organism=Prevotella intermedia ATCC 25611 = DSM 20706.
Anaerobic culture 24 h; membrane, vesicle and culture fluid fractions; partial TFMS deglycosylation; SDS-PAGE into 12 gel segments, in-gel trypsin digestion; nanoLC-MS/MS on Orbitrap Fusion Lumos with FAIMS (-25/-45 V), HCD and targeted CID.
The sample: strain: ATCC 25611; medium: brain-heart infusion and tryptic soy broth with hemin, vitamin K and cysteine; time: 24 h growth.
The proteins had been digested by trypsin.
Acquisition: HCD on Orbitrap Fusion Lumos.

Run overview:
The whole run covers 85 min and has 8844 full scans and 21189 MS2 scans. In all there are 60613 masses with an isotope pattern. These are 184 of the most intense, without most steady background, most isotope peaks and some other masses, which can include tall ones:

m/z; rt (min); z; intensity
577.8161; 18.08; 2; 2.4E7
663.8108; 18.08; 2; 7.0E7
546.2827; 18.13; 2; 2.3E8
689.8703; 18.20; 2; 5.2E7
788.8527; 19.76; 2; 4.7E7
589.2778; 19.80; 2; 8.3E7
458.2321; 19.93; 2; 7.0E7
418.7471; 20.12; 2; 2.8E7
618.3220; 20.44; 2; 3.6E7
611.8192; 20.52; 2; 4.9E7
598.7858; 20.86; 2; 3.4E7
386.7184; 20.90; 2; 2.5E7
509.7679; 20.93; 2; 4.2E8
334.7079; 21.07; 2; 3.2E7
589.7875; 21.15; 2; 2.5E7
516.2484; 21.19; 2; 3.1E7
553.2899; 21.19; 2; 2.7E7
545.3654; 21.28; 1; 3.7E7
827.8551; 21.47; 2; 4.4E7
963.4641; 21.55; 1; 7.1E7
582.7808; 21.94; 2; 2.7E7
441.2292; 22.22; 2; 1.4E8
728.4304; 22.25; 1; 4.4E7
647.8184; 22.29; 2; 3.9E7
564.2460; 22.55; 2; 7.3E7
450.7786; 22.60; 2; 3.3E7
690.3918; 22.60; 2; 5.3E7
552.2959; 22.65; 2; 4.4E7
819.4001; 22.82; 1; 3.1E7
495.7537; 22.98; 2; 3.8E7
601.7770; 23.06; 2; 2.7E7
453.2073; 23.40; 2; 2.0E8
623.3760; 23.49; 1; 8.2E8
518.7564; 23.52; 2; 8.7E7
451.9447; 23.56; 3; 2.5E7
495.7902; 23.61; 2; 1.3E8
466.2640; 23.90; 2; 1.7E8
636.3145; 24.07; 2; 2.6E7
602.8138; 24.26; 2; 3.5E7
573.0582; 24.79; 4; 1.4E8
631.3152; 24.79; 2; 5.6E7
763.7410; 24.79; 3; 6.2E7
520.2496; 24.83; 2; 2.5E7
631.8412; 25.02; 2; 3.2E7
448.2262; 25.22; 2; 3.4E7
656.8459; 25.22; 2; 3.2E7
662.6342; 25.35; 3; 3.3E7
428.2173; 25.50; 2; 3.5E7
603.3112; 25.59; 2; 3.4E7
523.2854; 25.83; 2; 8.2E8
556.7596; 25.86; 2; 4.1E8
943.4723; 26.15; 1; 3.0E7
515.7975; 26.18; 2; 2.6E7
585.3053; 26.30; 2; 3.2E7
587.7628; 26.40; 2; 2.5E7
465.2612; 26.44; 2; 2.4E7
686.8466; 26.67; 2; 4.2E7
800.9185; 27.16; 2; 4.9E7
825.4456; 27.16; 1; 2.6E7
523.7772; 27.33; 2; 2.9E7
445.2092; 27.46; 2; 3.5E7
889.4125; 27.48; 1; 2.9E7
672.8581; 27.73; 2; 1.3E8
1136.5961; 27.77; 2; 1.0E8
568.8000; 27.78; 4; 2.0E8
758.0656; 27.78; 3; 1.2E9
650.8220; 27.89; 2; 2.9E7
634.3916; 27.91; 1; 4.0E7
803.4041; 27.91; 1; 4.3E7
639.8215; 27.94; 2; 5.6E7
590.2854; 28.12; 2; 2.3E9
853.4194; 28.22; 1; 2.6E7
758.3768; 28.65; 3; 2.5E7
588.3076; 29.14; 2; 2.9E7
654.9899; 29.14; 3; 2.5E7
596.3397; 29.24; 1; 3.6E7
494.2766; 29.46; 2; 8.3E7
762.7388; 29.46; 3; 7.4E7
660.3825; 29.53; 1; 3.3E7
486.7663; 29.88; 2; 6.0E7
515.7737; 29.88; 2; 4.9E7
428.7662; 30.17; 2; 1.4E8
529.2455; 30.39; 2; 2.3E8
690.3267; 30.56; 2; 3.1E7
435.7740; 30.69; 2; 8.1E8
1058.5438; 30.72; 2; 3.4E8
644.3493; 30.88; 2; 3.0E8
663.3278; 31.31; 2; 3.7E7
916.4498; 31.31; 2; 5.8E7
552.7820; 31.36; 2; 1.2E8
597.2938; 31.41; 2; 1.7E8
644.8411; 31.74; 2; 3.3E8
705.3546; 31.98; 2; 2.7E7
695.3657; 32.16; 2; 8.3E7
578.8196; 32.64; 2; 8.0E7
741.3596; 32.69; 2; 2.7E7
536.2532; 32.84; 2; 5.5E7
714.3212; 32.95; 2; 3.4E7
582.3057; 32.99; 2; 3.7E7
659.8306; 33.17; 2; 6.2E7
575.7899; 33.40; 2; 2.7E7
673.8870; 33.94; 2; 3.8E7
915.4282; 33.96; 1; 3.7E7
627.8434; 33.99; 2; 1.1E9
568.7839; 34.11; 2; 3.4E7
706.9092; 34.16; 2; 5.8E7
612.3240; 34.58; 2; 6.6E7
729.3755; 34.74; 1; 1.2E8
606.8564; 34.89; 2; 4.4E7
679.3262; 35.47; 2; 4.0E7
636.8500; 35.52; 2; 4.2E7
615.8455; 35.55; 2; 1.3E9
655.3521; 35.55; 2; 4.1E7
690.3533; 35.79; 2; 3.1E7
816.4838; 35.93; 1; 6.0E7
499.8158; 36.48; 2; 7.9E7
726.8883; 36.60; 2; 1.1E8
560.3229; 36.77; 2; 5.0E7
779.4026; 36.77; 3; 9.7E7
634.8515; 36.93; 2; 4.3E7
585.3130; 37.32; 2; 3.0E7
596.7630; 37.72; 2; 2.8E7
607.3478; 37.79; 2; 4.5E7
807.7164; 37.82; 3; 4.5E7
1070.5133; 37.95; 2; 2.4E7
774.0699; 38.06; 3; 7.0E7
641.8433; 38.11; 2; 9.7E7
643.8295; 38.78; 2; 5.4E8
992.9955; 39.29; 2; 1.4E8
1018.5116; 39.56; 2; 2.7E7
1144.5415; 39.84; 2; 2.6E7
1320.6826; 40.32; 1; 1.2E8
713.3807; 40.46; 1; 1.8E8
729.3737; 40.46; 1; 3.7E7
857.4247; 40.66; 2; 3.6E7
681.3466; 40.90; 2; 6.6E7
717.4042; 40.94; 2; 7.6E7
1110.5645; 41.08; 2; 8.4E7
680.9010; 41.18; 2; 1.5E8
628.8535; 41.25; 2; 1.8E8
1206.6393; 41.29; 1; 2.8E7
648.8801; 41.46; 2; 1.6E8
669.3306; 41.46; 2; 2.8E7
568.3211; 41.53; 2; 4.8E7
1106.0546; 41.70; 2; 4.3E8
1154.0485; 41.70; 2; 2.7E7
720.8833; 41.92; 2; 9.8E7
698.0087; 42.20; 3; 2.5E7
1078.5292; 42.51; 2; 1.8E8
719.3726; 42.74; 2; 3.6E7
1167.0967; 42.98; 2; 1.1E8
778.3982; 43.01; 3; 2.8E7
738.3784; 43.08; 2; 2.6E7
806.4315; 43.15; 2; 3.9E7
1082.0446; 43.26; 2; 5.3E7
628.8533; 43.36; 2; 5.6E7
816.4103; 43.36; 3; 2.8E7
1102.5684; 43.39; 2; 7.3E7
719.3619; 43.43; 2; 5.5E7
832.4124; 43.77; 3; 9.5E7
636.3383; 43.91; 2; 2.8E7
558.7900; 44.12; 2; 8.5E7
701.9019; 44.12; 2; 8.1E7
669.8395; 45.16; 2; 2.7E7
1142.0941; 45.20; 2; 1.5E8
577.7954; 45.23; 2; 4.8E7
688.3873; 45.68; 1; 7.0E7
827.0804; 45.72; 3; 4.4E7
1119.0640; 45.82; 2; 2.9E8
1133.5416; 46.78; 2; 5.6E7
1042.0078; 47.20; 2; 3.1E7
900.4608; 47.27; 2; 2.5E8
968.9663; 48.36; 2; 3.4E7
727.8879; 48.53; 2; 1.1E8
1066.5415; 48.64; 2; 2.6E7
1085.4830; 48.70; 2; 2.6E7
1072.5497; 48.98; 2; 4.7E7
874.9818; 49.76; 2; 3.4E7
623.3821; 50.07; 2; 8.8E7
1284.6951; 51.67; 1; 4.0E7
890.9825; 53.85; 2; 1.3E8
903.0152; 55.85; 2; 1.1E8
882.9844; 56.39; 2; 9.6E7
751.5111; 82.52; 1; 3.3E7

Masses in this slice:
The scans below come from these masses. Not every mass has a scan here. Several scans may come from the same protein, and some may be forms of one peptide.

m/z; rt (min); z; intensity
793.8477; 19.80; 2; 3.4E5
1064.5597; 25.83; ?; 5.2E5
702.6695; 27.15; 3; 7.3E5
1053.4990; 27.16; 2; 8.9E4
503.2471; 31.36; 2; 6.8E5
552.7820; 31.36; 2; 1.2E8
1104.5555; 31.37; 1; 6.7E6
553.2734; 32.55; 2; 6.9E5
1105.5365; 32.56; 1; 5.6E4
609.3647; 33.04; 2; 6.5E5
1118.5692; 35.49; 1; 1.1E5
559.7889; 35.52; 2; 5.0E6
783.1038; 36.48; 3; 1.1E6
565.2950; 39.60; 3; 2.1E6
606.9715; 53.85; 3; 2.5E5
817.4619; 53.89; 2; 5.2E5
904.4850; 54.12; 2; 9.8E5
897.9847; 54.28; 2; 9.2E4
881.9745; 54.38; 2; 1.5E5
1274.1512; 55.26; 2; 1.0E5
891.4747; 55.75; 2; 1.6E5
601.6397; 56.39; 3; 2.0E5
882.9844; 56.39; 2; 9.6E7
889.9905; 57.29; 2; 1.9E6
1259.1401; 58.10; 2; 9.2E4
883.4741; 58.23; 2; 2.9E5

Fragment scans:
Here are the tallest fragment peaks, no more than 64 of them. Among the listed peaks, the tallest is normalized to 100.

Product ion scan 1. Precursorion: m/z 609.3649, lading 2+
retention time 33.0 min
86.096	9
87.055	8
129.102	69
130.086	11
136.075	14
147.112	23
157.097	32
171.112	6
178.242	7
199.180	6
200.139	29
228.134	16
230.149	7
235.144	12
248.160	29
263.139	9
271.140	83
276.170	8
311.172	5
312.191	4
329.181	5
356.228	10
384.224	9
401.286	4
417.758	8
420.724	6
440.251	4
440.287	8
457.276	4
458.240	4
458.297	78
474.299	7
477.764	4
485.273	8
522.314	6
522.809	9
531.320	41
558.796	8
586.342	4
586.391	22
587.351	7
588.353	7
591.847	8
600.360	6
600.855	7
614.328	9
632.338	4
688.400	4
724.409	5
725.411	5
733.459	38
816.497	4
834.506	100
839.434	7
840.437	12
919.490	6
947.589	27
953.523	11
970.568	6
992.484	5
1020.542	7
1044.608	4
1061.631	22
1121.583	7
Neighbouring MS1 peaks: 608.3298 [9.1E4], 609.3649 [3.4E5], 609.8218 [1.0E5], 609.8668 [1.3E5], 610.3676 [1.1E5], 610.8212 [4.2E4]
Identified fragments: 86.096 [immonium L/I]; 87.055 [immonium N]; 129.102 [a2]; 130.086 [y1-NH3]; 147.112 [y1]; 157.097 [b2]; 200.139 [int. NL-CO]; 228.134 [int. NL]; 230.149 [y2-H2O]; 248.160 [y2]; 271.140 [b3]; 276.170 [int. FK]; 311.172 [int. NLT-H2O]; 312.191 [int. PIT]; 329.181 [int. NLT]; 356.228 [a4]; 384.224 [b4]; 417.758 [y7 2+]; 440.287 [y4-H2O]; 457.276 [a5]; 458.297 [y4]; 474.299 [y8 2+]; 485.273 [b5]; 522.314 [y9-H2O 2+]; 522.809 [y9-NH3 2+]; 531.320 [y9 2+]; 586.391 [y5]; 600.360 [precursor-H2O 2+]; 600.855 [precursor-NH3 2+]; 614.328 [b6-H2O]; 632.338 [b6]; 733.459 [y6]; 816.497 [y7-H2O]; 834.506 [y7]; 947.589 [y8]; 970.568 [b9]; 1044.608 [y9-NH3]; 1061.631 [y9]
Ranked matches:
1. GVNLTFKPITK, probability 99%
From: BACON domain-containing protein (CUB97_07330, A0A1P8JMD7)

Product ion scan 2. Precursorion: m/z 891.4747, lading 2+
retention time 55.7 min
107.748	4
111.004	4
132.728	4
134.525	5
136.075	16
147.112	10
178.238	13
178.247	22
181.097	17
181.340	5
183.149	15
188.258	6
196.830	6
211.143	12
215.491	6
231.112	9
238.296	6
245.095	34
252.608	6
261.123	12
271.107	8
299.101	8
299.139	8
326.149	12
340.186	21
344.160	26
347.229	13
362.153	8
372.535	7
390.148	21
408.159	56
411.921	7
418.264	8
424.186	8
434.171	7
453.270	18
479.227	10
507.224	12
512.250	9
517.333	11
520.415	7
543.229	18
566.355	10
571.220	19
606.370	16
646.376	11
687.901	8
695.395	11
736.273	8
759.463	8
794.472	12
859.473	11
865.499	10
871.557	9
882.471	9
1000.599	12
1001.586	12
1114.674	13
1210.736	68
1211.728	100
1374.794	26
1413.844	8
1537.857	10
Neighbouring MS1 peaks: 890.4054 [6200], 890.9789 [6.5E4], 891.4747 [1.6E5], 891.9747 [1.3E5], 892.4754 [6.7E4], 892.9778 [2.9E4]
Identified fragments: 136.075 [immonium Y]; 147.112 [y1]; 181.097 [b2-CH4SO]; 183.149 [int. PI-CO]; 211.143 [int. PI]; 245.095 [b2]; 261.123 [int. PY]; 340.186 [int. PIE]; 344.160 [b3-CH4SO]; 347.229 [y3]; 390.148 [b3-H2O]; 408.159 [b3]; 418.264 [y4]; 424.186 [int. PYY]; 453.270 [int. PIEL]; 507.224 [b4-CH4SO]; 517.333 [y5]; 543.229 [a4]; 566.355 [int. PIELL]; 571.220 [b4]; 606.370 [y11 2+]; 646.376 [y6]; 687.901 [y12 2+]; 695.395 [int. PIELLQ[Deamidated]]; 759.463 [y7]; 859.473 [precursor-CH4SO 2+]; 882.471 [precursor-H2O 2+]; 1001.586 [y9]; 1114.674 [y10]; 1211.728 [y11]; 1374.794 [y12]; 1537.857 [y13]
Ranked matches:
1. M[Oxidation]PYYPIELLQ[Deamidated]VATVK, probability 50%
2. M[Oxidation]PYYPLELLQ[Deamidated]VATVK, probability 50%
I/L variants: identical fragment masses.
From: BACON domain-containing protein (CUB97_07330, A0A1P8JMD7)

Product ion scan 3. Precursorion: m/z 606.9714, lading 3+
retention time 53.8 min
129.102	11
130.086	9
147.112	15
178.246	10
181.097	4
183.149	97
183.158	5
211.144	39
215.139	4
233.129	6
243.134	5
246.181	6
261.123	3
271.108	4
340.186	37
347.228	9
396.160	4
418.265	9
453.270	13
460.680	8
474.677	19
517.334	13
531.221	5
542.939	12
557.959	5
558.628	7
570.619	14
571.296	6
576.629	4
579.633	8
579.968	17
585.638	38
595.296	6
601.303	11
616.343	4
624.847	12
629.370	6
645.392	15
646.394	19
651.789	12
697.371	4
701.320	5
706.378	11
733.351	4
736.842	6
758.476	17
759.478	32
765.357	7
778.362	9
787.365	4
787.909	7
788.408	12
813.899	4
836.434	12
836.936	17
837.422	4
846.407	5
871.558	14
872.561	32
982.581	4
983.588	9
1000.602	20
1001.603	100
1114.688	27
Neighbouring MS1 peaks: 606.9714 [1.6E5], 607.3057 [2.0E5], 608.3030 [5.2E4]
Identified fragments: 129.102 [y1-H2O]; 130.086 [y1-NH3]; 147.112 [y1]; 181.097 [b2-CH4SO]; 246.181 [y2]; 347.228 [y3]; 418.265 [y4]; 517.334 [y5]; 557.959 [y14 3+]; 585.638 [precursor-CH4SO 3+]; 624.847 [y11 2+]; 645.392 [y6]; 697.371 [y12-H2O 2+]; 706.378 [y12 2+]; 758.476 [y7]; 787.909 [y13 2+]; 788.408 [y13 2+ 13C]; 836.434 [y14 2+]; 836.936 [y14 2+ 13C]; 871.558 [y8]
Ranked matches:
1. M[Oxidation]PYYPIELLQVATVK plus a calcium ion in place of two protons (+37.947 Da), site not determined, probability 45%
2. M[Oxidation]PYYPLELLQVATVK, carrying a calcium ion in place of two protons (+37.947 Da) at an undetermined site, probability 45%
I/L variants: identical fragment masses.
From: BACON domain-containing protein (CUB97_07330, A0A1P8JMD7)

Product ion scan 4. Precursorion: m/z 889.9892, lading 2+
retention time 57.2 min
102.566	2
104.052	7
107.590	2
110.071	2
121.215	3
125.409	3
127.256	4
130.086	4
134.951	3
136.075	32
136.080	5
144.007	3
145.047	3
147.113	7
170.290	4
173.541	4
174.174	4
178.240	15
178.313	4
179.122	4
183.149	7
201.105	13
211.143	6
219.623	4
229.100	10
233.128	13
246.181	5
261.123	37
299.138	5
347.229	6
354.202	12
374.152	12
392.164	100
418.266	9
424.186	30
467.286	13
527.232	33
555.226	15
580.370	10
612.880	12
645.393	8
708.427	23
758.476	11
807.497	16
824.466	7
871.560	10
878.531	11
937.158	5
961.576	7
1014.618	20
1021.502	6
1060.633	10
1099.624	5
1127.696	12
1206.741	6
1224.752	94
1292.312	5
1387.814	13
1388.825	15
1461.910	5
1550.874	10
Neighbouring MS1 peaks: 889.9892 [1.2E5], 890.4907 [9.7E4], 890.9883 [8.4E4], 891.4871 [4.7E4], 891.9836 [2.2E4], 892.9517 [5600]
Identified fragments: 104.052 [immonium M]; 130.086 [y1-NH3]; 136.075 [immonium Y]; 147.113 [y1]; 183.149 [int. PI-CO]; 201.105 [a2]; 211.143 [int. PI]; 229.100 [b2]; 233.128 [int. PY-CO]; 246.181 [y2]; 261.123 [int. PY]; 347.229 [y3]; 354.202 [int. PIE[Methyl]]; 374.152 [b3-H2O]; 392.164 [b3]; 418.266 [y4]; 424.186 [int. PYY]; 467.286 [int. PIE[Methyl]L]; 527.232 [a4]; 555.226 [b4]; 580.370 [int. PIE[Methyl]LL]; 612.880 [y11 2+]; 645.393 [y6]; 708.427 [int. PIE[Methyl]LLQ]; 758.476 [y7]; 824.466 [y14 2+]; 871.560 [y8]; 1014.618 [y9]; 1021.502 [b8]; 1127.696 [y10]; 1206.741 [y11-H2O]; 1224.752 [y11]; 1387.814 [y12]; 1388.825 [y12 13C]; 1550.874 [y13]
Ranked matches:
1. MPYYPIE[Methyl]LLQVATVK, probability 45%
2. MPYYPLE[Methyl]LLQVATVK, probability 45%
I/L variants: identical fragment masses.
From: BACON domain-containing protein (CUB97_07330, A0A1P8JMD7)

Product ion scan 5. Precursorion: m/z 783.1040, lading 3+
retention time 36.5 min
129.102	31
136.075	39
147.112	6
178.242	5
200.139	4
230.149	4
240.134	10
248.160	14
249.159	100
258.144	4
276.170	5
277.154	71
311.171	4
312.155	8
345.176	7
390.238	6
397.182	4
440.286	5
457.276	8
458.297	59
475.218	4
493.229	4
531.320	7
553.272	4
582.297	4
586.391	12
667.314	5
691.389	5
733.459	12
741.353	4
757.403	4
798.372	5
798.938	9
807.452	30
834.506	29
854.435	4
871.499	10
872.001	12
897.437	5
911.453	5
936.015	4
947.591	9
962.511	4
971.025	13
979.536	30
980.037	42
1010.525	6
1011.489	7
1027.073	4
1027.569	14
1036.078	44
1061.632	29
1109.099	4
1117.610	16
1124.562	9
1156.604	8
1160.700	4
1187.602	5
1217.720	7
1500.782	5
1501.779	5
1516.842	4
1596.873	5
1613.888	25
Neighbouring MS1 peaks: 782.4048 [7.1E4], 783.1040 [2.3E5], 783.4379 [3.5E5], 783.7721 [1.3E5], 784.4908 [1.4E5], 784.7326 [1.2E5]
Relative to scan 1, this peptide measures about 1129.57 Da heavier. Recurring here: scan 1's y2, y4, y5, y6, y7, y8, y9 and y9 2+.
Identified fragments: 129.102 [y1-H2O]; 136.075 [immonium Y]; 147.112 [y1]; 230.149 [y2-H2O]; 240.134 [int. EK-H2O]; 248.160 [y2]; 249.159 [a2]; 258.144 [int. EK]; 276.170 [int. FK]; 277.154 [b2]; 345.176 [int. SEK]; 390.238 [b3]; 397.182 [int. PGNQ]; 440.286 [y4-H2O]; 458.297 [y4]; 493.229 [int. YISE]; 531.320 [y9 2+]; 553.272 [int. PGNQGV]; 586.391 [y5]; 733.459 [y6]; 757.403 [b14 2+]; 807.452 [y15 2+]; 834.506 [y7]; 871.499 [y16 2+]; 872.001 [y16 2+ 13C]; 936.015 [y17 2+]; 947.591 [y8]; 971.025 [y18-NH3 2+]; 979.536 [y18 2+]; 980.037 [y18 2+ 13C]; 1027.073 [y19-H2O 2+]; 1027.569 [y19-NH3 2+]; 1036.078 [y19 2+]; 1061.632 [y9]; 1109.099 [y20-NH3 2+]; 1117.610 [y20 2+]; 1160.700 [y10]; 1187.602 [b11]; 1217.720 [y11]; 1516.842 [y14]; 1596.873 [y15-NH3]; 1613.888 [y15]
Ranked matches:
1. IYISEKPGNQGVNLTFKPITK, probability 99%
From: BACON domain-containing protein (CUB97_07330, A0A1P8JMD7)

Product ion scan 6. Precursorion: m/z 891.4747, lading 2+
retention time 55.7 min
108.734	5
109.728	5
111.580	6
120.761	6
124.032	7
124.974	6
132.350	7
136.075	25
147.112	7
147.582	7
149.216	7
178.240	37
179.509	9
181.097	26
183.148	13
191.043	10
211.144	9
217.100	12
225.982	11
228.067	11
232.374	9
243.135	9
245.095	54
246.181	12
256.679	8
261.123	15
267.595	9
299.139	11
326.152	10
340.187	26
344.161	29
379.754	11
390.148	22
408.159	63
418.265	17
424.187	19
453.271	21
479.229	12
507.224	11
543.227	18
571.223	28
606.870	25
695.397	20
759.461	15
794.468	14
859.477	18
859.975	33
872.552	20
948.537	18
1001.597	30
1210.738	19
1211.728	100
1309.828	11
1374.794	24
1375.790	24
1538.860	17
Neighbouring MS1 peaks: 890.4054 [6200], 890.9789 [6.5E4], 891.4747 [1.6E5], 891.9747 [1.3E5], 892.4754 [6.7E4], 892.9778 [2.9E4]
Identified fragments: 136.075 [immonium Y]; 147.112 [y1]; 181.097 [b2-CH4SO]; 183.148 [int. PI-CO]; 211.144 [int. PI]; 217.100 [a2]; 243.135 [int. IE]; 245.095 [b2]; 246.181 [y2]; 261.123 [int. PY]; 340.187 [int. PIE]; 344.161 [b3-CH4SO]; 390.148 [b3-H2O]; 408.159 [b3]; 418.265 [y4]; 424.187 [int. PYY]; 453.271 [int. PIEL]; 507.224 [b4-CH4SO]; 543.227 [a4]; 571.223 [b4]; 695.397 [int. PIELLQ[Deamidated]]; 759.461 [y7]; 859.477 [precursor-CH4SO 2+]; 859.975 [precursor-CH4SO 2+ 13C]; 872.552 [y8]; 1001.597 [y9]; 1211.728 [y11]; 1374.794 [y12]; 1375.790 [y12 13C]
Ranked matches:
1. M[Oxidation]PYYPIELLQ[Deamidated]VATVK, probability 45%
2. M[Oxidation]PYYPLELLQ[Deamidated]VATVK, probability 45%
I/L variants: identical fragment masses.
From: BACON domain-containing protein (CUB97_07330, A0A1P8JMD7)

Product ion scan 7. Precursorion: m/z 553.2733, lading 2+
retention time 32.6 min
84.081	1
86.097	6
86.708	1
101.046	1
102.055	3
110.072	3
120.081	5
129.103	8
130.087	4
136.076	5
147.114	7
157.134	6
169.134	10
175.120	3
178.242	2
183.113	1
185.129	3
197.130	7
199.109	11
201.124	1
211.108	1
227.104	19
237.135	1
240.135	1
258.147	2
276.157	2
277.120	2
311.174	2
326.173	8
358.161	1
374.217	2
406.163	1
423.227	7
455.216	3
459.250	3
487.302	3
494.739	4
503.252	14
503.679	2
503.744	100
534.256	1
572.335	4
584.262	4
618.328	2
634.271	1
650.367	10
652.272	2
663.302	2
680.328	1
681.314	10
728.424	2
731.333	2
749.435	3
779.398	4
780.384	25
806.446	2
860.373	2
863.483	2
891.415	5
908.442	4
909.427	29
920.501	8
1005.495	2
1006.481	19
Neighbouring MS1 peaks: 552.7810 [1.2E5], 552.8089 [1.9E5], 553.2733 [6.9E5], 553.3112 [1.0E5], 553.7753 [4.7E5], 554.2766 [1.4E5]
Identified fragments: 84.081 [immonium K-NH3]; 102.055 [immonium E]; 120.081 [immonium F]; 129.103 [y1-H2O]; 130.087 [y1-NH3]; 147.114 [y1]; 169.134 [a2]; 197.130 [b2]; 199.109 [int. PE-CO]; 227.104 [int. PE]; 258.147 [y2-H2O]; 276.157 [y2]; 277.120 [int. Q[Deamidated]F]; 326.173 [b3]; 358.161 [int. EVE]; 406.163 [int. EQ[Deamidated]F]; 423.227 [y3]; 455.216 [y7 2+]; 494.739 [y8-H2O 2+]; 503.744 [y8 2+]; 534.256 [y4-H2O]; 584.262 [int. PEVEQ[Deamidated]]; 663.302 [y5-H2O]; 681.314 [y5]; 731.333 [int. PEVEQ[Deamidated]F]; 780.384 [y6]; 891.415 [y7-H2O]; 909.427 [y7]; 1006.481 [y8]
Ranked matches:
1. VPEVEQ[Deamidated]FEK, probability 95%
From: BACON domain-containing protein (CUB97_07330, A0A1P8JMD7)

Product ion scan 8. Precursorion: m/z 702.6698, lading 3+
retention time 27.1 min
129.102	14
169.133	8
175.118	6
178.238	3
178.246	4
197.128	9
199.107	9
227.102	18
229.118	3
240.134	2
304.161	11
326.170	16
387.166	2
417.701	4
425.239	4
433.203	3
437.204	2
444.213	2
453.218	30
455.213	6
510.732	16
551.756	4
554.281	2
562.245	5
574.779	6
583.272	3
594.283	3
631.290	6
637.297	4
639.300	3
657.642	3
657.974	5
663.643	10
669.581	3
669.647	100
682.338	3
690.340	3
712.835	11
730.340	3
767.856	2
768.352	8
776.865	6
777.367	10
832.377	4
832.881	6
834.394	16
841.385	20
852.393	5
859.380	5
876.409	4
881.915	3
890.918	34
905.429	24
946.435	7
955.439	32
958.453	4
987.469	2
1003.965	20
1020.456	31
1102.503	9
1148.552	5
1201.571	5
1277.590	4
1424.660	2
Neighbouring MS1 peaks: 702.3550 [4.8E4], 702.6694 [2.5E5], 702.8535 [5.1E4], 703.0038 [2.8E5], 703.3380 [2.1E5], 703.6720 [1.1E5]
Against scan 7, the neutral mass is about 1000.46 Da heavier. Recurring here: that scan's b2 and b3. Shifted by that mass, divided by the ion's charge: scan 7's y7 2+ to 955.439 (y16 2+ here), y8 2+ to 1003.965 (y17 2+ here).
Identified fragments: 169.133 [a2]; 175.118 [y1]; 197.128 [b2]; 199.107 [int. PE-CO]; 227.102 [int. PE]; 229.118 [int. EV]; 304.161 [y2]; 326.170 [b3]; 417.701 [y7 2+]; 425.239 [b4]; 433.203 [y3]; 444.213 [y8-H2O 2+]; 453.218 [y8 2+]; 455.213 [int. PEVE]; 510.732 [y9 2+]; 554.281 [b5]; 562.245 [y4]; 574.779 [y10 2+]; 583.272 [int. PEVEQ]; 594.283 [y15 3+]; 637.297 [y16 3+]; 639.300 [y11 2+]; 669.647 [y17 3+]; 682.338 [b6]; 690.340 [y5]; 712.835 [y12 2+]; 730.340 [int. PEVEQF]; 767.856 [y13-H2O 2+]; 768.352 [y13-NH3 2+]; 776.865 [y13 2+]; 777.367 [y6]; 832.377 [y14-H2O 2+]; 832.881 [y14-H2O 2+ 13C]; 834.394 [y7]; 841.385 [y14 2+]; 881.915 [y15-H2O 2+]; 890.918 [y15 2+]; 905.429 [y8]; 946.435 [y16-H2O 2+]; 955.439 [y16 2+]; 958.453 [b8]; 1003.965 [y17 2+]; 1020.456 [y9]; 1148.552 [y10]; 1201.571 [b10]; 1277.590 [y11]; 1424.660 [y12]
Ranked matches:
1. VPEVEQFEKN[Deamidated]AGSKEEER, probability 99%
From: BACON domain-containing protein (CUB97_07330, A0A1P8JMD7)

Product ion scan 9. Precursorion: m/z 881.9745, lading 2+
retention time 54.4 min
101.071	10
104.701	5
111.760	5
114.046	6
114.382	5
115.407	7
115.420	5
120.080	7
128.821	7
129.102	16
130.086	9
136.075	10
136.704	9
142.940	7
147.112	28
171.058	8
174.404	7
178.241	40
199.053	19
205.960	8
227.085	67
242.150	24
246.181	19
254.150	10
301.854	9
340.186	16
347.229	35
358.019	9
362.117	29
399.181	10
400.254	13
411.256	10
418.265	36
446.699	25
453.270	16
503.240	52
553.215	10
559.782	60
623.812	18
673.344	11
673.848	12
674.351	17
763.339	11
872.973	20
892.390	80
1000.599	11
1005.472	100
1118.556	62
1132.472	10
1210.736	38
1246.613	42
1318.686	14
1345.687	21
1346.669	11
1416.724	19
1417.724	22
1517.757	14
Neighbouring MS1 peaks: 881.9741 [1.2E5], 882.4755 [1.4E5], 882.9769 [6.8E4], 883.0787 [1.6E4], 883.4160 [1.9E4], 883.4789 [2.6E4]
Identified fragments: no assignments
Ranked matches: unidentified

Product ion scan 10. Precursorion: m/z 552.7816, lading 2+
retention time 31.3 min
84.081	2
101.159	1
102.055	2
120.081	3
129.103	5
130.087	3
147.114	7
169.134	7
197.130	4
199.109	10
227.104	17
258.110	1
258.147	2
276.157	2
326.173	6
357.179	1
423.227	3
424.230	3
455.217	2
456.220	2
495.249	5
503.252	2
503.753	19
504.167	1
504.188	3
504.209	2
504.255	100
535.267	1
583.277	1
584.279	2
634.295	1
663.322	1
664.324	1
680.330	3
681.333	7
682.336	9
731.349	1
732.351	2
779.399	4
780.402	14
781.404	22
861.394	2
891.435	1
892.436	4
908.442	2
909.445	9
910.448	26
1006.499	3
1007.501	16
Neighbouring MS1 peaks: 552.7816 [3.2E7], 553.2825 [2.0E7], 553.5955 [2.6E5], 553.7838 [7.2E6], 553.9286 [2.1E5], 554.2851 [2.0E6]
Against scan 7, the neutral mass is about 0.98 Da lighter. Shared peaks include scan 7's b2, b3, y1, y2 and y3. Moved by the same mass, divided by the ion's charge: that scan's y5 to 680.330, y6 to 779.399, y7 to 908.442, y8 2+ to 503.252.
Identified fragments: 84.081 [immonium K-NH3]; 102.055 [immonium E]; 120.081 [immonium F]; 129.103 [y1-H2O]; 130.087 [y1-NH3]; 147.114 [y1]; 169.134 [a2]; 197.130 [b2]; 258.147 [y2-H2O]; 276.157 [y2]; 326.173 [b3]; 423.227 [y3]; 503.252 [y8 2+]; 680.330 [y5]; 779.399 [y6]; 908.442 [y7]
Ranked matches:
1. VPEVEQFEK, probability 99%
From: BACON domain-containing protein (CUB97_07330, A0A1P8JMD7)

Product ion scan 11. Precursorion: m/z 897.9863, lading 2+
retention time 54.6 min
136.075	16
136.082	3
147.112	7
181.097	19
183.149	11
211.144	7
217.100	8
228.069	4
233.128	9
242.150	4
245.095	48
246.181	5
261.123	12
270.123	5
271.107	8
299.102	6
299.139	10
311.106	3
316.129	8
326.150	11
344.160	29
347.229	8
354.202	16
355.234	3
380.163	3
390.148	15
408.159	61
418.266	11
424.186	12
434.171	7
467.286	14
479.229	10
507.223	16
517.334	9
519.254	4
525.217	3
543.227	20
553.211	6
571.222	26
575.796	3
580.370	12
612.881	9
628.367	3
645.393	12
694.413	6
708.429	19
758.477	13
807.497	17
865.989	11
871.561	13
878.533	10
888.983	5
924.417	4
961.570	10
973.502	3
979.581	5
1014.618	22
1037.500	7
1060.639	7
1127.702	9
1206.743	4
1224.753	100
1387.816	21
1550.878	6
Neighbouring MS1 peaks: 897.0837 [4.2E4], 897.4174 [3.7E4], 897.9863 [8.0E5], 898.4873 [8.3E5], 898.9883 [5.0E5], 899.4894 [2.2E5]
Identified fragments: 136.075 [immonium Y]; 147.112 [y1]; 181.097 [b2-CH4SO]; 183.149 [int. PI-CO]; 211.144 [int. PI]; 217.100 [a2]; 233.128 [int. PY-CO]; 242.150 [int. LQ]; 245.095 [b2]; 246.181 [y2]; 261.123 [int. PY]; 344.160 [b3-CH4SO]; 347.229 [y3]; 354.202 [int. PIE[Methyl]]; 355.234 [int. LLQ]; 380.163 [a3]; 390.148 [b3-H2O]; 408.159 [b3]; 418.266 [y4]; 424.186 [int. PYY]; 467.286 [int. PIE[Methyl]L]; 507.223 [b4-CH4SO]; 517.334 [y5]; 543.227 [a4]; 553.211 [b4-H2O]; 571.222 [b4]; 580.370 [int. PIE[Methyl]LL]; 612.881 [y11 2+]; 628.367 [y6-NH3]; 645.393 [y6]; 694.413 [y12 2+]; 708.429 [int. PIE[Methyl]LLQ]; 758.477 [y7]; 865.989 [precursor-CH4SO 2+]; 871.561 [y8]; 888.983 [precursor-H2O 2+]; 924.417 [b7]; 973.502 [b8-CH4SO]; 1014.618 [y9]; 1037.500 [b8]; 1127.702 [y10]; 1206.743 [y11-H2O]; 1224.753 [y11]; 1387.816 [y12]; 1550.878 [y13]
Ranked matches:
1. M[Oxidation]PYYPIE[Methyl]LLQVATVK, probability 45%
2. M[Oxidation]PYYPLE[Methyl]LLQVATVK, probability 45%
I/L variants: identical fragment masses.
From: BACON domain-containing protein (CUB97_07330, A0A1P8JMD7)

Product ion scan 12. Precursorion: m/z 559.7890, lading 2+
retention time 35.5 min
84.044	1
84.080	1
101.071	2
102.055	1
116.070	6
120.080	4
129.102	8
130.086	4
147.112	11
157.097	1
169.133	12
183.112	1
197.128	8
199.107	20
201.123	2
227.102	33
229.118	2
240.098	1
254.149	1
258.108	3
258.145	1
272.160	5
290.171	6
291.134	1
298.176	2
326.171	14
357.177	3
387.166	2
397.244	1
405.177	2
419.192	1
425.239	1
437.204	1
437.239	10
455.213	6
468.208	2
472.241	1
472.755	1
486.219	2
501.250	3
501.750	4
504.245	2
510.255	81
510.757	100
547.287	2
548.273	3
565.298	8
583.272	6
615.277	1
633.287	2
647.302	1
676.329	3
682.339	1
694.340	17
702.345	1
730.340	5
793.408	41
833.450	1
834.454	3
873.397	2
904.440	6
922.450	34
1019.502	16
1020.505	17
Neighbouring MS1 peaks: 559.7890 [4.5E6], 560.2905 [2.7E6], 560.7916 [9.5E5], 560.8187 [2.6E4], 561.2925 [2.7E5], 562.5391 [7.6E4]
Relative to scan 10, the neutral mass is about 14.01 Da heavier. Recurring here: scan 10's b2, b3 and y1. Moved by the same mass: that scan's y2 to 290.171, y3 to 437.239, y5 to 694.340, y6 to 793.408, y7 to 922.450.
Identified fragments: 84.044 [immonium E-H2O]; 84.080 [immonium K-NH3]; 101.071 [immonium Q]; 102.055 [immonium E]; 120.080 [immonium F]; 129.102 [y1-H2O]; 130.086 [y1-NH3]; 147.112 [y1]; 169.133 [a2]; 197.128 [b2]; 199.107 [int. PE-CO]; 201.123 [int. EV-CO]; 227.102 [int. PE]; 229.118 [int. EV]; 240.098 [int. EQ-H2O]; 258.108 [int. EQ]; 272.160 [y2-H2O]; 290.171 [y2]; 291.134 [int. FE[Methyl]]; 298.176 [a3]; 326.171 [b3]; 357.177 [int. VEQ]; 387.166 [int. EQF-H2O]; 397.244 [a4]; 405.177 [int. EQF]; 419.192 [int. QFE[Methyl]]; 425.239 [b4]; 437.239 [y3]; 455.213 [int. PEVE]; 486.219 [int. EVEQ]; 501.250 [y8-H2O 2+]; 504.245 [int. VEQF]; 510.255 [y8 2+]; 510.757 [y8 2+ 13C]; 547.287 [y4-H2O]; 548.273 [y4-NH3]; 565.298 [y4]; 583.272 [int. PEVEQ]; 676.329 [y5-H2O]; 682.339 [b6]; 694.340 [y5]; 730.340 [int. PEVEQF]; 793.408 [y6]; 904.440 [y7-H2O]; 922.450 [y7]; 1019.502 [y8]; 1020.505 [y8 13C]
Ranked matches:
1. VPEVEQFE[Methyl]K, probability 90%
From: BACON domain-containing protein (CUB97_07330, A0A1P8JMD7)

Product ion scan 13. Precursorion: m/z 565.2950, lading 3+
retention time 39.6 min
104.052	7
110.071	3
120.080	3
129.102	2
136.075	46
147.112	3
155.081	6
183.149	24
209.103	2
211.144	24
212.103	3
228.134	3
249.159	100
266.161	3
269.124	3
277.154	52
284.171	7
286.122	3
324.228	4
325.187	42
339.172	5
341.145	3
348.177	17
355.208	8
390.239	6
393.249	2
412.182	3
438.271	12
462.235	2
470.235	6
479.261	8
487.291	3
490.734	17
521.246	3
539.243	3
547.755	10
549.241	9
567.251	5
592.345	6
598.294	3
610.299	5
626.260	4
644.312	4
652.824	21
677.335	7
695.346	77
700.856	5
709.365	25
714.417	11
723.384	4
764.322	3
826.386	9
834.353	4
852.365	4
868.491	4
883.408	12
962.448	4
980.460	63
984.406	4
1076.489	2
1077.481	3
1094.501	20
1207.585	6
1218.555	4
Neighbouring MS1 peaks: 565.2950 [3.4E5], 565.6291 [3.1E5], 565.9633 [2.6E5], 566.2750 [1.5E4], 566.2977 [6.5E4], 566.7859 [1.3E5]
Identified fragments: 104.052 [immonium M]; 110.071 [immonium H]; 129.102 [y1-H2O]; 136.075 [immonium Y]; 147.112 [y1]; 155.081 [int. PG]; 183.149 [int. LP-CO]; 209.103 [int. AH]; 211.144 [int. LP]; 212.103 [int. NP]; 228.134 [int. IN]; 249.159 [a2]; 266.161 [y2-H2O]; 269.124 [int. NPG]; 277.154 [b2]; 284.171 [y2]; 286.122 [int. PGM]; 324.228 [int. ILP]; 325.187 [int. PIN]; 339.172 [y6-H2O 2+]; 341.145 [int. PQD]; 348.177 [y6 2+]; 355.208 [y3]; 390.239 [b3]; 412.182 [int. PQDA]; 438.271 [int. LPIN]; 470.235 [y4]; 479.261 [int. PINPG]; 487.291 [b4]; 490.734 [y9 2+]; 539.243 [y10-NH3 2+]; 547.755 [y10 2+]; 549.241 [int. PQDAH]; 598.294 [y5]; 610.299 [int. PINPGM]; 626.260 [int. PGMPQD]; 644.312 [y12-NH3 2+]; 652.824 [y12 2+]; 677.335 [y6-H2O]; 695.346 [y6]; 700.856 [y13-NH3 2+]; 709.365 [y13 2+]; 714.417 [b6]; 826.386 [y7]; 868.491 [b8]; 883.408 [y8]; 962.448 [y9-H2O]; 980.460 [y9]; 1076.489 [y10-H2O]; 1077.481 [y10-NH3]; 1094.501 [y10]; 1207.585 [y11]
Ranked matches:
1. YILPINPGMPQDAHK, probability 99%
From: BACON domain-containing protein (CUB97_07330, A0A1P8JMD7)

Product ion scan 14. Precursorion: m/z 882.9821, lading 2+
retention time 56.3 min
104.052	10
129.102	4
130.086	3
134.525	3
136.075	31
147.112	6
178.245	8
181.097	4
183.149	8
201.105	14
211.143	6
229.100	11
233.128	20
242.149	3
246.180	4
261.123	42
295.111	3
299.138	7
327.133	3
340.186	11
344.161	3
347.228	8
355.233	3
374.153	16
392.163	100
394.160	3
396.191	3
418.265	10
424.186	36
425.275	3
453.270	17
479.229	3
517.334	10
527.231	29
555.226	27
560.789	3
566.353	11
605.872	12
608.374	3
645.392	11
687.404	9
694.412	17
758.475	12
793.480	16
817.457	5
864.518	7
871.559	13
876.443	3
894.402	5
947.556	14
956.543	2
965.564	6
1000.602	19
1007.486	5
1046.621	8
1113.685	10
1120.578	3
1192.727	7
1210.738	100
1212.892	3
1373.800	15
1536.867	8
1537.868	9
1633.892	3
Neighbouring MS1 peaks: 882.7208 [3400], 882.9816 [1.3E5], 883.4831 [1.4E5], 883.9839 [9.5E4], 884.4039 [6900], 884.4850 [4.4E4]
Identified fragments: 104.052 [immonium M]; 129.102 [y1-H2O]; 130.086 [y1-NH3]; 136.075 [immonium Y]; 147.112 [y1]; 183.149 [int. PI-CO]; 201.105 [a2]; 211.143 [int. PI]; 229.100 [b2]; 233.128 [int. PY-CO]; 242.149 [int. LQ]; 246.180 [y2]; 261.123 [int. PY]; 299.138 [int. YY-CO]; 327.133 [int. YY]; 340.186 [int. PIE]; 347.228 [y3]; 355.233 [int. LLQ]; 374.153 [b3-H2O]; 392.163 [b3]; 418.265 [y4]; 424.186 [int. PYY]; 453.270 [int. PIEL]; 517.334 [y5]; 527.231 [a4]; 555.226 [b4]; 566.353 [int. PIELL]; 605.872 [y11 2+]; 645.392 [y6]; 687.404 [y12 2+]; 694.412 [int. PIELLQ]; 758.475 [y7]; 817.457 [y14 2+]; 871.559 [y8]; 894.402 [b7]; 1000.602 [y9]; 1007.486 [b8]; 1113.685 [y10]; 1120.578 [b9]; 1192.727 [y11-H2O]; 1210.738 [y11]; 1373.800 [y12]; 1536.867 [y13]; 1537.868 [y13 13C]
Ranked matches:
1. MPYYPIELLQVATVK, probability 50%
2. MPYYPLELLQVATVK, probability 50%
I/L variants: identical fragment masses.
From: BACON domain-containing protein (CUB97_07330, A0A1P8JMD7)

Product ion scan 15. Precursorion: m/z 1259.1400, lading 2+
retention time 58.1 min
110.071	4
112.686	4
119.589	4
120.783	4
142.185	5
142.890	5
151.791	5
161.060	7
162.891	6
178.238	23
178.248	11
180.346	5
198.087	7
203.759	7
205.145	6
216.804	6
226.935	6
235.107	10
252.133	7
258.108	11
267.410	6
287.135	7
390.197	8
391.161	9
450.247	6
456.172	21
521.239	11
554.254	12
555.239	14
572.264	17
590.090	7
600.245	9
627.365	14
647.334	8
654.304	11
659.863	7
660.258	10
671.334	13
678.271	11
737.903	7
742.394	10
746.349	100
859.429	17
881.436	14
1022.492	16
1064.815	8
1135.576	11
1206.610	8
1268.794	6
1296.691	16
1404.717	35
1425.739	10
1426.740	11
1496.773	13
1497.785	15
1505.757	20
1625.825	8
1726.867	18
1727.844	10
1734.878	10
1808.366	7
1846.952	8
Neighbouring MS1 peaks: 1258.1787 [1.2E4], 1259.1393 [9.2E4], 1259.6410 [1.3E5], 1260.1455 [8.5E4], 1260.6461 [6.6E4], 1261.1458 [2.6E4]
Identified fragments: 198.087 [b2-H2O]; 258.108 [int. AAD]; 287.135 [b3]; 390.197 [y4]; 456.172 [b5-NH3]; 521.239 [y5]; 554.254 [b6-H2O]; 555.239 [b6-NH3]; 572.264 [b6]; 600.245 [int. PQMGGE]; 654.304 [b7-NH3]; 671.334 [b7]; 746.349 [y7]; 859.429 [y8]; 881.436 [b9-H2O]; 1022.492 [y9]; 1135.576 [y10]; 1206.610 [y11]; 1404.717 [y13]; 1505.757 [y14]; 1846.952 [y17]
Ranked matches:
1. QSAADVVLDITPTAIYLPQMGGEK, probability 90%
From: BACON domain-containing protein (CUB97_07330, A0A1P8JMD7)
Apparently also in the isolation window: DFQEGTLTEAEAQELIDHIVMK (2+, m/z 1259.11): 391.161 [b3]; 627.365 [y5]; 678.271 [b6]; 1296.691 [y11]; 1425.739 [y12]; 1496.773 [y13]; 1726.867 [y15]

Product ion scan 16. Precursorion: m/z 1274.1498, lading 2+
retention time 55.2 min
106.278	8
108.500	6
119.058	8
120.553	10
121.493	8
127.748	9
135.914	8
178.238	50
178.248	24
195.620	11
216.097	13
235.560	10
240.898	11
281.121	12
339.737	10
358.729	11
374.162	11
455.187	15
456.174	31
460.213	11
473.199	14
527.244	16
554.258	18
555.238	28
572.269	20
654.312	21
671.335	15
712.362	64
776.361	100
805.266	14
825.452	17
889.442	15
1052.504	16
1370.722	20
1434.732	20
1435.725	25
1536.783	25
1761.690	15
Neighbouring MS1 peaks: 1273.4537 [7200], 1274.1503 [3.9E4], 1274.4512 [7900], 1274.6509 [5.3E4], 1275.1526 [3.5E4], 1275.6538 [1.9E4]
Identified fragments: 216.097 [b2]; 455.187 [b5-H2O]; 456.174 [b5-NH3]; 473.199 [b5]; 554.258 [b6-H2O]; 555.238 [b6-NH3]; 572.269 [b6]; 654.312 [b7-NH3]; 671.335 [b7]; 712.362 [y7-CH4SO]; 776.361 [y7]; 889.442 [y8]; 1052.504 [y9]; 1370.722 [y13-CH4SO]; 1434.732 [y13]; 1435.725 [y13 13C]
Ranked matches:
1. QSAADVVLDITPTAIYLPQM[Oxidation]GGE[Methyl]K, probability 35%
2. another sequence or form, probability 65%
From: BACON domain-containing protein (CUB97_07330, A0A1P8JMD7), if the peptide is right

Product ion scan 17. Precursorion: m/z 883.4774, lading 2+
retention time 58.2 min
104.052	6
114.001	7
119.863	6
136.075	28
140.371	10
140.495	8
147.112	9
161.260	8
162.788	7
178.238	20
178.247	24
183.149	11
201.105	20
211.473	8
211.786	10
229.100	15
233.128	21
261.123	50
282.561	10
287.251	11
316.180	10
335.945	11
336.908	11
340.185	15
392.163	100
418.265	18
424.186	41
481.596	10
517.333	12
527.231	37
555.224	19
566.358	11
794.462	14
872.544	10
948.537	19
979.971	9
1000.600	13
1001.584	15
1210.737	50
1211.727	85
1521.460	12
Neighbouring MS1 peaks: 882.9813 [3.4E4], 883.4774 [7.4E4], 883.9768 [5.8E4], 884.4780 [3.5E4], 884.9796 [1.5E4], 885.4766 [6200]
Identified fragments: 104.052 [immonium M]; 136.075 [immonium Y]; 147.112 [y1]; 201.105 [a2]; 229.100 [b2]; 233.128 [int. PY-CO]; 261.123 [int. PY]; 340.185 [int. PIE]; 392.163 [b3]; 418.265 [y4]; 424.186 [int. PYY]; 517.333 [y5]; 527.231 [a4]; 555.224 [b4]; 872.544 [y8]; 1001.584 [y9]; 1211.727 [y11]
Ranked matches:
1. MPYYPIELLQ[Deamidated]VATVK, probability 45%
2. MPYYPLELLQ[Deamidated]VATVK, probability 45%
I/L variants: identical fragment masses.
From: BACON domain-containing protein (CUB97_07330, A0A1P8JMD7)

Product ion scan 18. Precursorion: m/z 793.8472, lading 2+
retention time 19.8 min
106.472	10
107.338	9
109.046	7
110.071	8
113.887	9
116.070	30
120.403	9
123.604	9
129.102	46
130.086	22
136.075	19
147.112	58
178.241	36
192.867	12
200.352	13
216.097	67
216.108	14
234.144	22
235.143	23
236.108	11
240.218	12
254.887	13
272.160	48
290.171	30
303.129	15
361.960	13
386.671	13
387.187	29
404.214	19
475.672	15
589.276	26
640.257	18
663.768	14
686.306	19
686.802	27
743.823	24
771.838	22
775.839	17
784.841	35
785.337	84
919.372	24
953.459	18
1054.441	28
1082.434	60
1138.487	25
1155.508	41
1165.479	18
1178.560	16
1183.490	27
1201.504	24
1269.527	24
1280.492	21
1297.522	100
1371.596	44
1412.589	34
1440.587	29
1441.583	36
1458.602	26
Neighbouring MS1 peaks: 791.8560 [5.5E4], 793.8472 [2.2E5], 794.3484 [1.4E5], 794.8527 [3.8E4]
Identified fragments: 129.102 [y1-H2O]; 130.086 [y1-NH3]; 136.075 [immonium Y]; 147.112 [y1]; 216.097 [b2]; 272.160 [y2-H2O]; 290.171 [y2]; 303.129 [b3]; 387.187 [y3-NH3]; 404.214 [y3]; 640.257 [b11-H2O 2+]; 686.306 [y11 2+]; 686.802 [y11 2+ 13C]; 784.841 [precursor-H2O 2+]; 785.337 [precursor-NH3 2+]; 919.372 [b8]; 953.459 [y7]; 1054.441 [a9]; 1082.434 [b9]; 1138.487 [y9-NH3]; 1155.508 [y9]; 1165.479 [b10-H2O]; 1183.490 [b10]; 1269.527 [a11]; 1280.492 [b11-NH3]; 1297.522 [b11]; 1371.596 [y11]; 1412.589 [a12]; 1440.587 [b12]; 1441.583 [b12 13C]
Ranked matches:
1. TNSESDREYTNE[Methyl]K, probability 90%
From: BACON domain-containing protein (CUB97_07330, A0A1P8JMD7)

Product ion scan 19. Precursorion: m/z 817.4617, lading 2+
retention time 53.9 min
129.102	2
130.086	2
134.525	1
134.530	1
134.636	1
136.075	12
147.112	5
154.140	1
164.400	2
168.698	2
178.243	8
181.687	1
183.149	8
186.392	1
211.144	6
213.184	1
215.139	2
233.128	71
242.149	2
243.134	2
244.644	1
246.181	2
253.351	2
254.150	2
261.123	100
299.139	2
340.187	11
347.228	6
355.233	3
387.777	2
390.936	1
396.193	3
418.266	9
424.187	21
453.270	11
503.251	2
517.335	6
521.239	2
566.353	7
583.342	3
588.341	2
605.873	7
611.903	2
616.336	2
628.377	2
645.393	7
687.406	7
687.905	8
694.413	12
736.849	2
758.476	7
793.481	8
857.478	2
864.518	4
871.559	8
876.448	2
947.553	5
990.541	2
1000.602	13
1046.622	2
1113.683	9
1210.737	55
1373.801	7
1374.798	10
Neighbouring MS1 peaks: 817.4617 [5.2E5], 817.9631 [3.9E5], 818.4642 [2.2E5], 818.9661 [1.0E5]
Identified fragments: 129.102 [y1-H2O]; 130.086 [y1-NH3]; 136.075 [immonium Y]; 147.112 [y1]; 183.149 [int. PI-CO]; 211.144 [int. PI]; 215.139 [int. IE-CO]; 233.128 [a2]; 242.149 [int. LQ]; 243.134 [int. IE]; 246.181 [y2]; 261.123 [b2]; 340.187 [int. PIE]; 347.228 [y3]; 355.233 [int. LLQ]; 396.193 [a3]; 418.266 [y4]; 424.187 [b3]; 453.270 [int. PIEL]; 503.251 [int. YPIE]; 517.335 [y5]; 521.239 [b4]; 566.353 [int. PIELL]; 605.873 [y11 2+]; 645.393 [y6]; 687.406 [y12 2+]; 687.905 [y12 2+ 13C]; 694.413 [int. PIELLQ]; 758.476 [y7]; 871.559 [y8]; 876.448 [b7]; 1000.602 [y9]; 1113.683 [y10]; 1210.737 [y11]; 1373.801 [y12]; 1374.798 [y12 13C]
Ranked matches:
1. PYYPIELLQVATVK, probability 50%
2. PYYPLELLQVATVK, probability 50%
I/L variants: identical fragment masses.
From: BACON domain-containing protein (CUB97_07330, A0A1P8JMD7)

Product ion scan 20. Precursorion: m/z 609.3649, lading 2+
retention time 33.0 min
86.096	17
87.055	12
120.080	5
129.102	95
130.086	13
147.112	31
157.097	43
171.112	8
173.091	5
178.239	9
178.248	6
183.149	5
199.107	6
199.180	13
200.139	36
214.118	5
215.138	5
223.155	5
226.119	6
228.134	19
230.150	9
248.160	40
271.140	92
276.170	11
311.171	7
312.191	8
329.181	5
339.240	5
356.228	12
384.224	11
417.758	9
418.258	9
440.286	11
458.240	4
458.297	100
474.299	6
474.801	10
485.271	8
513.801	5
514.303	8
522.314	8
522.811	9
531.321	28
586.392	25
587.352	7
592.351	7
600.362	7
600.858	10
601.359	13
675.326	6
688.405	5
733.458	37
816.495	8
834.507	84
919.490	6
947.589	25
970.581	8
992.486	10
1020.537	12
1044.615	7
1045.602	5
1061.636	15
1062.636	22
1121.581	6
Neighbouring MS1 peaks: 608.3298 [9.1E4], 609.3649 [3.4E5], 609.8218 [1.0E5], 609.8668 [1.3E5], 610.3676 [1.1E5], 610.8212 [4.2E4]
Same precursor as scan 1 and at about the same time. Shared peaks include scan 1's y5, y6, y7, y7 2+, y8, y8 2+, y9 and y9 2+.
Identified fragments: 86.096 [immonium L/I]; 87.055 [immonium N]; 120.080 [immonium F]; 129.102 [a2]; 130.086 [y1-NH3]; 147.112 [y1]; 157.097 [b2]; 200.139 [int. NL-CO]; 214.118 [int. VN]; 215.138 [int. LT]; 228.134 [int. NL]; 230.150 [y2-H2O]; 248.160 [y2]; 271.140 [b3]; 276.170 [int. FK]; 311.171 [int. NLT-H2O]; 312.191 [int. PIT]; 329.181 [int. NLT]; 339.240 [int. KPI]; 356.228 [a4]; 384.224 [b4]; 417.758 [y7 2+]; 418.258 [y7 2+ 13C]; 440.286 [y4-H2O]; 458.297 [y4]; 474.299 [y8 2+]; 485.271 [b5]; 522.314 [y9-H2O 2+]; 522.811 [y9-NH3 2+]; 531.321 [y9 2+]; 586.392 [y5]; 600.362 [precursor-H2O 2+]; 600.858 [precursor-NH3 2+]; 601.359 [precursor-NH3 2+ 13C]; 733.458 [y6]; 816.495 [y7-H2O]; 834.507 [y7]; 947.589 [y8]; 1044.615 [y9-NH3]; 1061.636 [y9]
Ranked matches:
1. GVNLTFKPITK, probability 99%
From: BACON domain-containing protein (CUB97_07330, A0A1P8JMD7)

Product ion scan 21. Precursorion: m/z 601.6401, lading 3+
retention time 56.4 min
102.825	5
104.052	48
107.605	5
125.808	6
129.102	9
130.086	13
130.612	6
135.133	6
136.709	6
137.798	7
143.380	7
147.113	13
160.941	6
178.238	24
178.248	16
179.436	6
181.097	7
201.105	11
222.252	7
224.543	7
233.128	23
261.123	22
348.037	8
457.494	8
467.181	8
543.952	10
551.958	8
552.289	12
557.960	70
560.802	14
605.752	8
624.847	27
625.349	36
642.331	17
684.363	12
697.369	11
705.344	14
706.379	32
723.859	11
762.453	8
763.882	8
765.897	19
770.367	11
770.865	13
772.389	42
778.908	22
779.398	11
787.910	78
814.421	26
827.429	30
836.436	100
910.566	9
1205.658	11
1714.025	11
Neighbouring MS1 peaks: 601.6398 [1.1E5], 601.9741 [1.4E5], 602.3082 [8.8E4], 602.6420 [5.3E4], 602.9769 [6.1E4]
Identified fragments: 104.052 [immonium M]; 129.102 [y1-H2O]; 130.086 [y1-NH3]; 147.113 [y1]; 201.105 [a2]; 233.128 [int. PY-CO]; 261.123 [int. PY]; 557.960 [y14 3+]; 624.847 [y11 2+]; 625.349 [y11 2+ 13C]; 697.369 [y12-H2O 2+]; 706.379 [y12 2+]; 778.908 [y13-H2O 2+]; 779.398 [y13-NH3 2+]; 787.910 [y13 2+]; 827.429 [y14-H2O 2+]; 836.436 [y14 2+]
Ranked matches:
1. MPYYPIELLQVATVK with a calcium ion in place of two protons (+37.947 Da) (unlocalised), probability 20%
2. MPYYPLELLQVATVK with a calcium ion in place of two protons (+37.947 Da) (unlocalised), probability 20%
3. another sequence or form, probability 60%
I/L variants: identical fragment masses.
From: BACON domain-containing protein (CUB97_07330, A0A1P8JMD7), if the peptide is right

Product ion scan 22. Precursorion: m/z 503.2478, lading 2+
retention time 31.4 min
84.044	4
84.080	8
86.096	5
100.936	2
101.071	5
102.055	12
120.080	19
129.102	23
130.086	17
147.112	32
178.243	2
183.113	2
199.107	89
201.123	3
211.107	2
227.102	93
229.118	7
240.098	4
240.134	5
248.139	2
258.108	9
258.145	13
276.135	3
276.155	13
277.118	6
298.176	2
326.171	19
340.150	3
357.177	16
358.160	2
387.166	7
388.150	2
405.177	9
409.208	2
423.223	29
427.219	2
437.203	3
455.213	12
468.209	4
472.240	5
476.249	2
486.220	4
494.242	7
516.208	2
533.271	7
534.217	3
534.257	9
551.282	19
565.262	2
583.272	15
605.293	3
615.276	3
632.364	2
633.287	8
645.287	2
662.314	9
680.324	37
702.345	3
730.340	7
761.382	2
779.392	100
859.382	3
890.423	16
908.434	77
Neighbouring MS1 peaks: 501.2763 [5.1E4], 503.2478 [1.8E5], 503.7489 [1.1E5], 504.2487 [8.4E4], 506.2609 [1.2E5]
Relative to scan 10, this peptide measures about 99.07 Da lighter. The two peak together, so the shorter may have broken off the longer in the ion source. The peaks in common include scan 10's y1, y2, y3, y5, y6 and y7. Moved by the same mass: that scan's b3 to 227.102 (b2 here).
Identified fragments: 84.044 [immonium E-H2O]; 84.080 [immonium K-NH3]; 101.071 [immonium Q]; 102.055 [immonium E]; 120.080 [immonium F]; 129.102 [y1-H2O]; 130.086 [y1-NH3]; 147.112 [y1]; 199.107 [a2]; 201.123 [int. EV-CO]; 211.107 [int. EV-H2O]; 227.102 [b2]; 229.118 [int. EV]; 240.098 [int. EQ-H2O]; 248.139 [int. QF-CO]; 258.108 [int. EQ]; 258.145 [y2-H2O]; 276.135 [int. QF]; 276.155 [y2]; 277.118 [int. FE]; 298.176 [a3]; 326.171 [b3]; 340.150 [int. EVE-H2O]; 357.177 [int. VEQ]; 358.160 [int. EVE]; 387.166 [int. EQF-H2O]; 405.177 [int. EQF]; 423.223 [y3]; 427.219 [a4]; 437.203 [b4-H2O]; 455.213 [b4]; 486.220 [int. EVEQ]; 494.242 [precursor-H2O 2+]; 533.271 [y4-H2O]; 534.217 [int. EQFE]; 534.257 [y4-NH3]; 551.282 [y4]; 565.262 [b5-H2O]; 583.272 [b5]; 662.314 [y5-H2O]; 680.324 [y5]; 702.345 [a6]; 730.340 [b6]; 761.382 [y6-H2O]; 779.392 [y6]; 859.382 [b7]; 890.423 [y7-H2O]; 908.434 [y7]
Ranked matches:
1. PEVEQFEK, probability 99%
From: BACON domain-containing protein (CUB97_07330, A0A1P8JMD7)

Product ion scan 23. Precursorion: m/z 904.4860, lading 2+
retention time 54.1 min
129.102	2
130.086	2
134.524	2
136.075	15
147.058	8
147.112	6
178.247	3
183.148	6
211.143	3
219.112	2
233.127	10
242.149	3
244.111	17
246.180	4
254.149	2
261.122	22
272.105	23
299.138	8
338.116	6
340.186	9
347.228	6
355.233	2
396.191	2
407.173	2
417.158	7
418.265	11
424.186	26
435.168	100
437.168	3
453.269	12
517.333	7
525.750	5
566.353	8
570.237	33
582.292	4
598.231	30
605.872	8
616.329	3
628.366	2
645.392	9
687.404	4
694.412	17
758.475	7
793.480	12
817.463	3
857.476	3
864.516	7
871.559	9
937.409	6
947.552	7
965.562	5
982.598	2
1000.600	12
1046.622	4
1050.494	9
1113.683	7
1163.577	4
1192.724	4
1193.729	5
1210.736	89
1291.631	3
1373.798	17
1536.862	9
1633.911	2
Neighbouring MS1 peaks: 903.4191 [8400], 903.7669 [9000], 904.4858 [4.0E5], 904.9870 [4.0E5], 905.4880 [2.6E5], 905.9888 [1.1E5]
Identified fragments: 129.102 [y1-H2O]; 130.086 [y1-NH3]; 136.075 [immonium Y]; 147.058 [a1]; 147.112 [y1]; 183.148 [int. PI-CO]; 211.143 [int. PI]; 233.127 [int. PY-CO]; 242.149 [int. LQ]; 244.111 [a2]; 246.180 [y2]; 261.122 [int. PY]; 272.105 [b2]; 340.186 [int. PIE]; 347.228 [y3]; 355.233 [int. LLQ]; 407.173 [a3]; 417.158 [b3-H2O]; 418.265 [y4]; 424.186 [int. PYY]; 435.168 [b3]; 453.269 [int. PIEL]; 517.333 [y5]; 566.353 [int. PIELL]; 570.237 [a4]; 598.231 [b4]; 605.872 [y11 2+]; 628.366 [y6-NH3]; 645.392 [y6]; 687.404 [y12 2+]; 694.412 [int. PIELLQ]; 758.475 [y7]; 817.463 [y14 2+]; 871.559 [y8]; 937.409 [b7]; 982.598 [y9-H2O]; 1000.600 [y9]; 1050.494 [b8]; 1113.683 [y10]; 1163.577 [b9]; 1192.724 [y11-H2O]; 1193.729 [y11-H2O 13C]; 1210.736 [y11]; 1291.631 [b10]; 1373.798 [y12]; 1536.862 [y13]; 1633.911 [y14]
Ranked matches:
1. [Carbamyl]-MPYYPIELLQVATVK, probability 40%
2. [Carbamyl]-MPYYPLELLQVATVK, probability 40%
3. another sequence or form, probability 20%
I/L variants: identical fragment masses.
From: BACON domain-containing protein (CUB97_07330, A0A1P8JMD7), if the peptide is right

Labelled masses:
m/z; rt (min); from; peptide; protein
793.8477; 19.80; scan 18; TNSESDREYTNE[Methyl]K; BACON domain-containing protein (A0A1P8JMD7)
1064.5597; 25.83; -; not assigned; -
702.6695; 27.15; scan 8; VPEVEQFEKN[Deamidated]AGSKEEER; BACON domain-containing protein (A0A1P8JMD7)
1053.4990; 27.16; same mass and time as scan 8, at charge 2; VPEVEQFEKN[Deamidated]AGSKEEER; BACON domain-containing protein (A0A1P8JMD7)
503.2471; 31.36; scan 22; PEVEQFEK; BACON domain-containing protein (A0A1P8JMD7)
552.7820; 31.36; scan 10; VPEVEQFEK; BACON domain-containing protein (A0A1P8JMD7)
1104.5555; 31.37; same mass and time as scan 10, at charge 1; VPEVEQFEK; BACON domain-containing protein (A0A1P8JMD7)
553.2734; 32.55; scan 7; VPEVEQ[Deamidated]FEK; BACON domain-containing protein (A0A1P8JMD7)
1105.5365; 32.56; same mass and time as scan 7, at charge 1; VPEVEQ[Deamidated]FEK; BACON domain-containing protein (A0A1P8JMD7)
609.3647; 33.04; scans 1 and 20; GVNLTFKPITK; BACON domain-containing protein (A0A1P8JMD7)
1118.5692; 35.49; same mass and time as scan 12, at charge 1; VPEVEQFE[Methyl]K; BACON domain-containing protein (A0A1P8JMD7)
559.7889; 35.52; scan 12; VPEVEQFE[Methyl]K; BACON domain-containing protein (A0A1P8JMD7)
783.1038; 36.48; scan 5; IYISEKPGNQGVNLTFKPITK; BACON domain-containing protein (A0A1P8JMD7)
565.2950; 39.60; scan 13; YILPINPGMPQDAHK; BACON domain-containing protein (A0A1P8JMD7)
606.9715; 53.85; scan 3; M[Oxidation]PYYPIELLQVATVK + a calcium ion in place of two protons (+37.947 Da) (site open) (I or L uncertain); BACON domain-containing protein (A0A1P8JMD7)
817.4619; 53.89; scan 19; PYYPIELLQVATVK (I or L uncertain); BACON domain-containing protein (A0A1P8JMD7)
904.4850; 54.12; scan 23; [Carbamyl]-MPYYPIELLQVATVK (only a guess); BACON domain-containing protein (A0A1P8JMD7), if the peptide is right
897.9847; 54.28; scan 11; M[Oxidation]PYYPIE[Methyl]LLQVATVK (I or L uncertain); BACON domain-containing protein (A0A1P8JMD7)
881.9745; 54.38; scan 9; not assigned; -
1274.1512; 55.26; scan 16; QSAADVVLDITPTAIYLPQM[Oxidation]GGE[Methyl]K (only a guess); BACON domain-containing protein (A0A1P8JMD7), if the peptide is right
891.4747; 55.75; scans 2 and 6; M[Oxidation]PYYPIELLQ[Deamidated]VATVK (I or L uncertain); BACON domain-containing protein (A0A1P8JMD7)
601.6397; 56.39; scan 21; MPYYPIELLQVATVK, carrying a calcium ion in place of two protons (+37.947 Da) at an undetermined site (only a guess); BACON domain-containing protein (A0A1P8JMD7), if the peptide is right
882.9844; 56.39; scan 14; MPYYPIELLQVATVK (I or L uncertain); BACON domain-containing protein (A0A1P8JMD7)
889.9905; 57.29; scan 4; MPYYPIE[Methyl]LLQVATVK (I or L uncertain); BACON domain-containing protein (A0A1P8JMD7)
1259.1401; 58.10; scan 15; QSAADVVLDITPTAIYLPQMGGEK; BACON domain-containing protein (A0A1P8JMD7)
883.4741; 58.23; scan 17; MPYYPIELLQ[Deamidated]VATVK (I or L uncertain); BACON domain-containing protein (A0A1P8JMD7)

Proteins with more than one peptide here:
- Scans 1, 2, 3, 4, 5, 6, 7, 8, 10, 11, 12, 13, 14, 15, 17, 18, 19, 20 and 22: 10 peptides of BACON domain-containing protein (CUB97_07330, A0A1P8JMD7). These scans cover residues 112-135, 204-218, 301-313, 320-340 and 351-383 of its 539 residues. Scans 16, 21 and 23 may belong here too.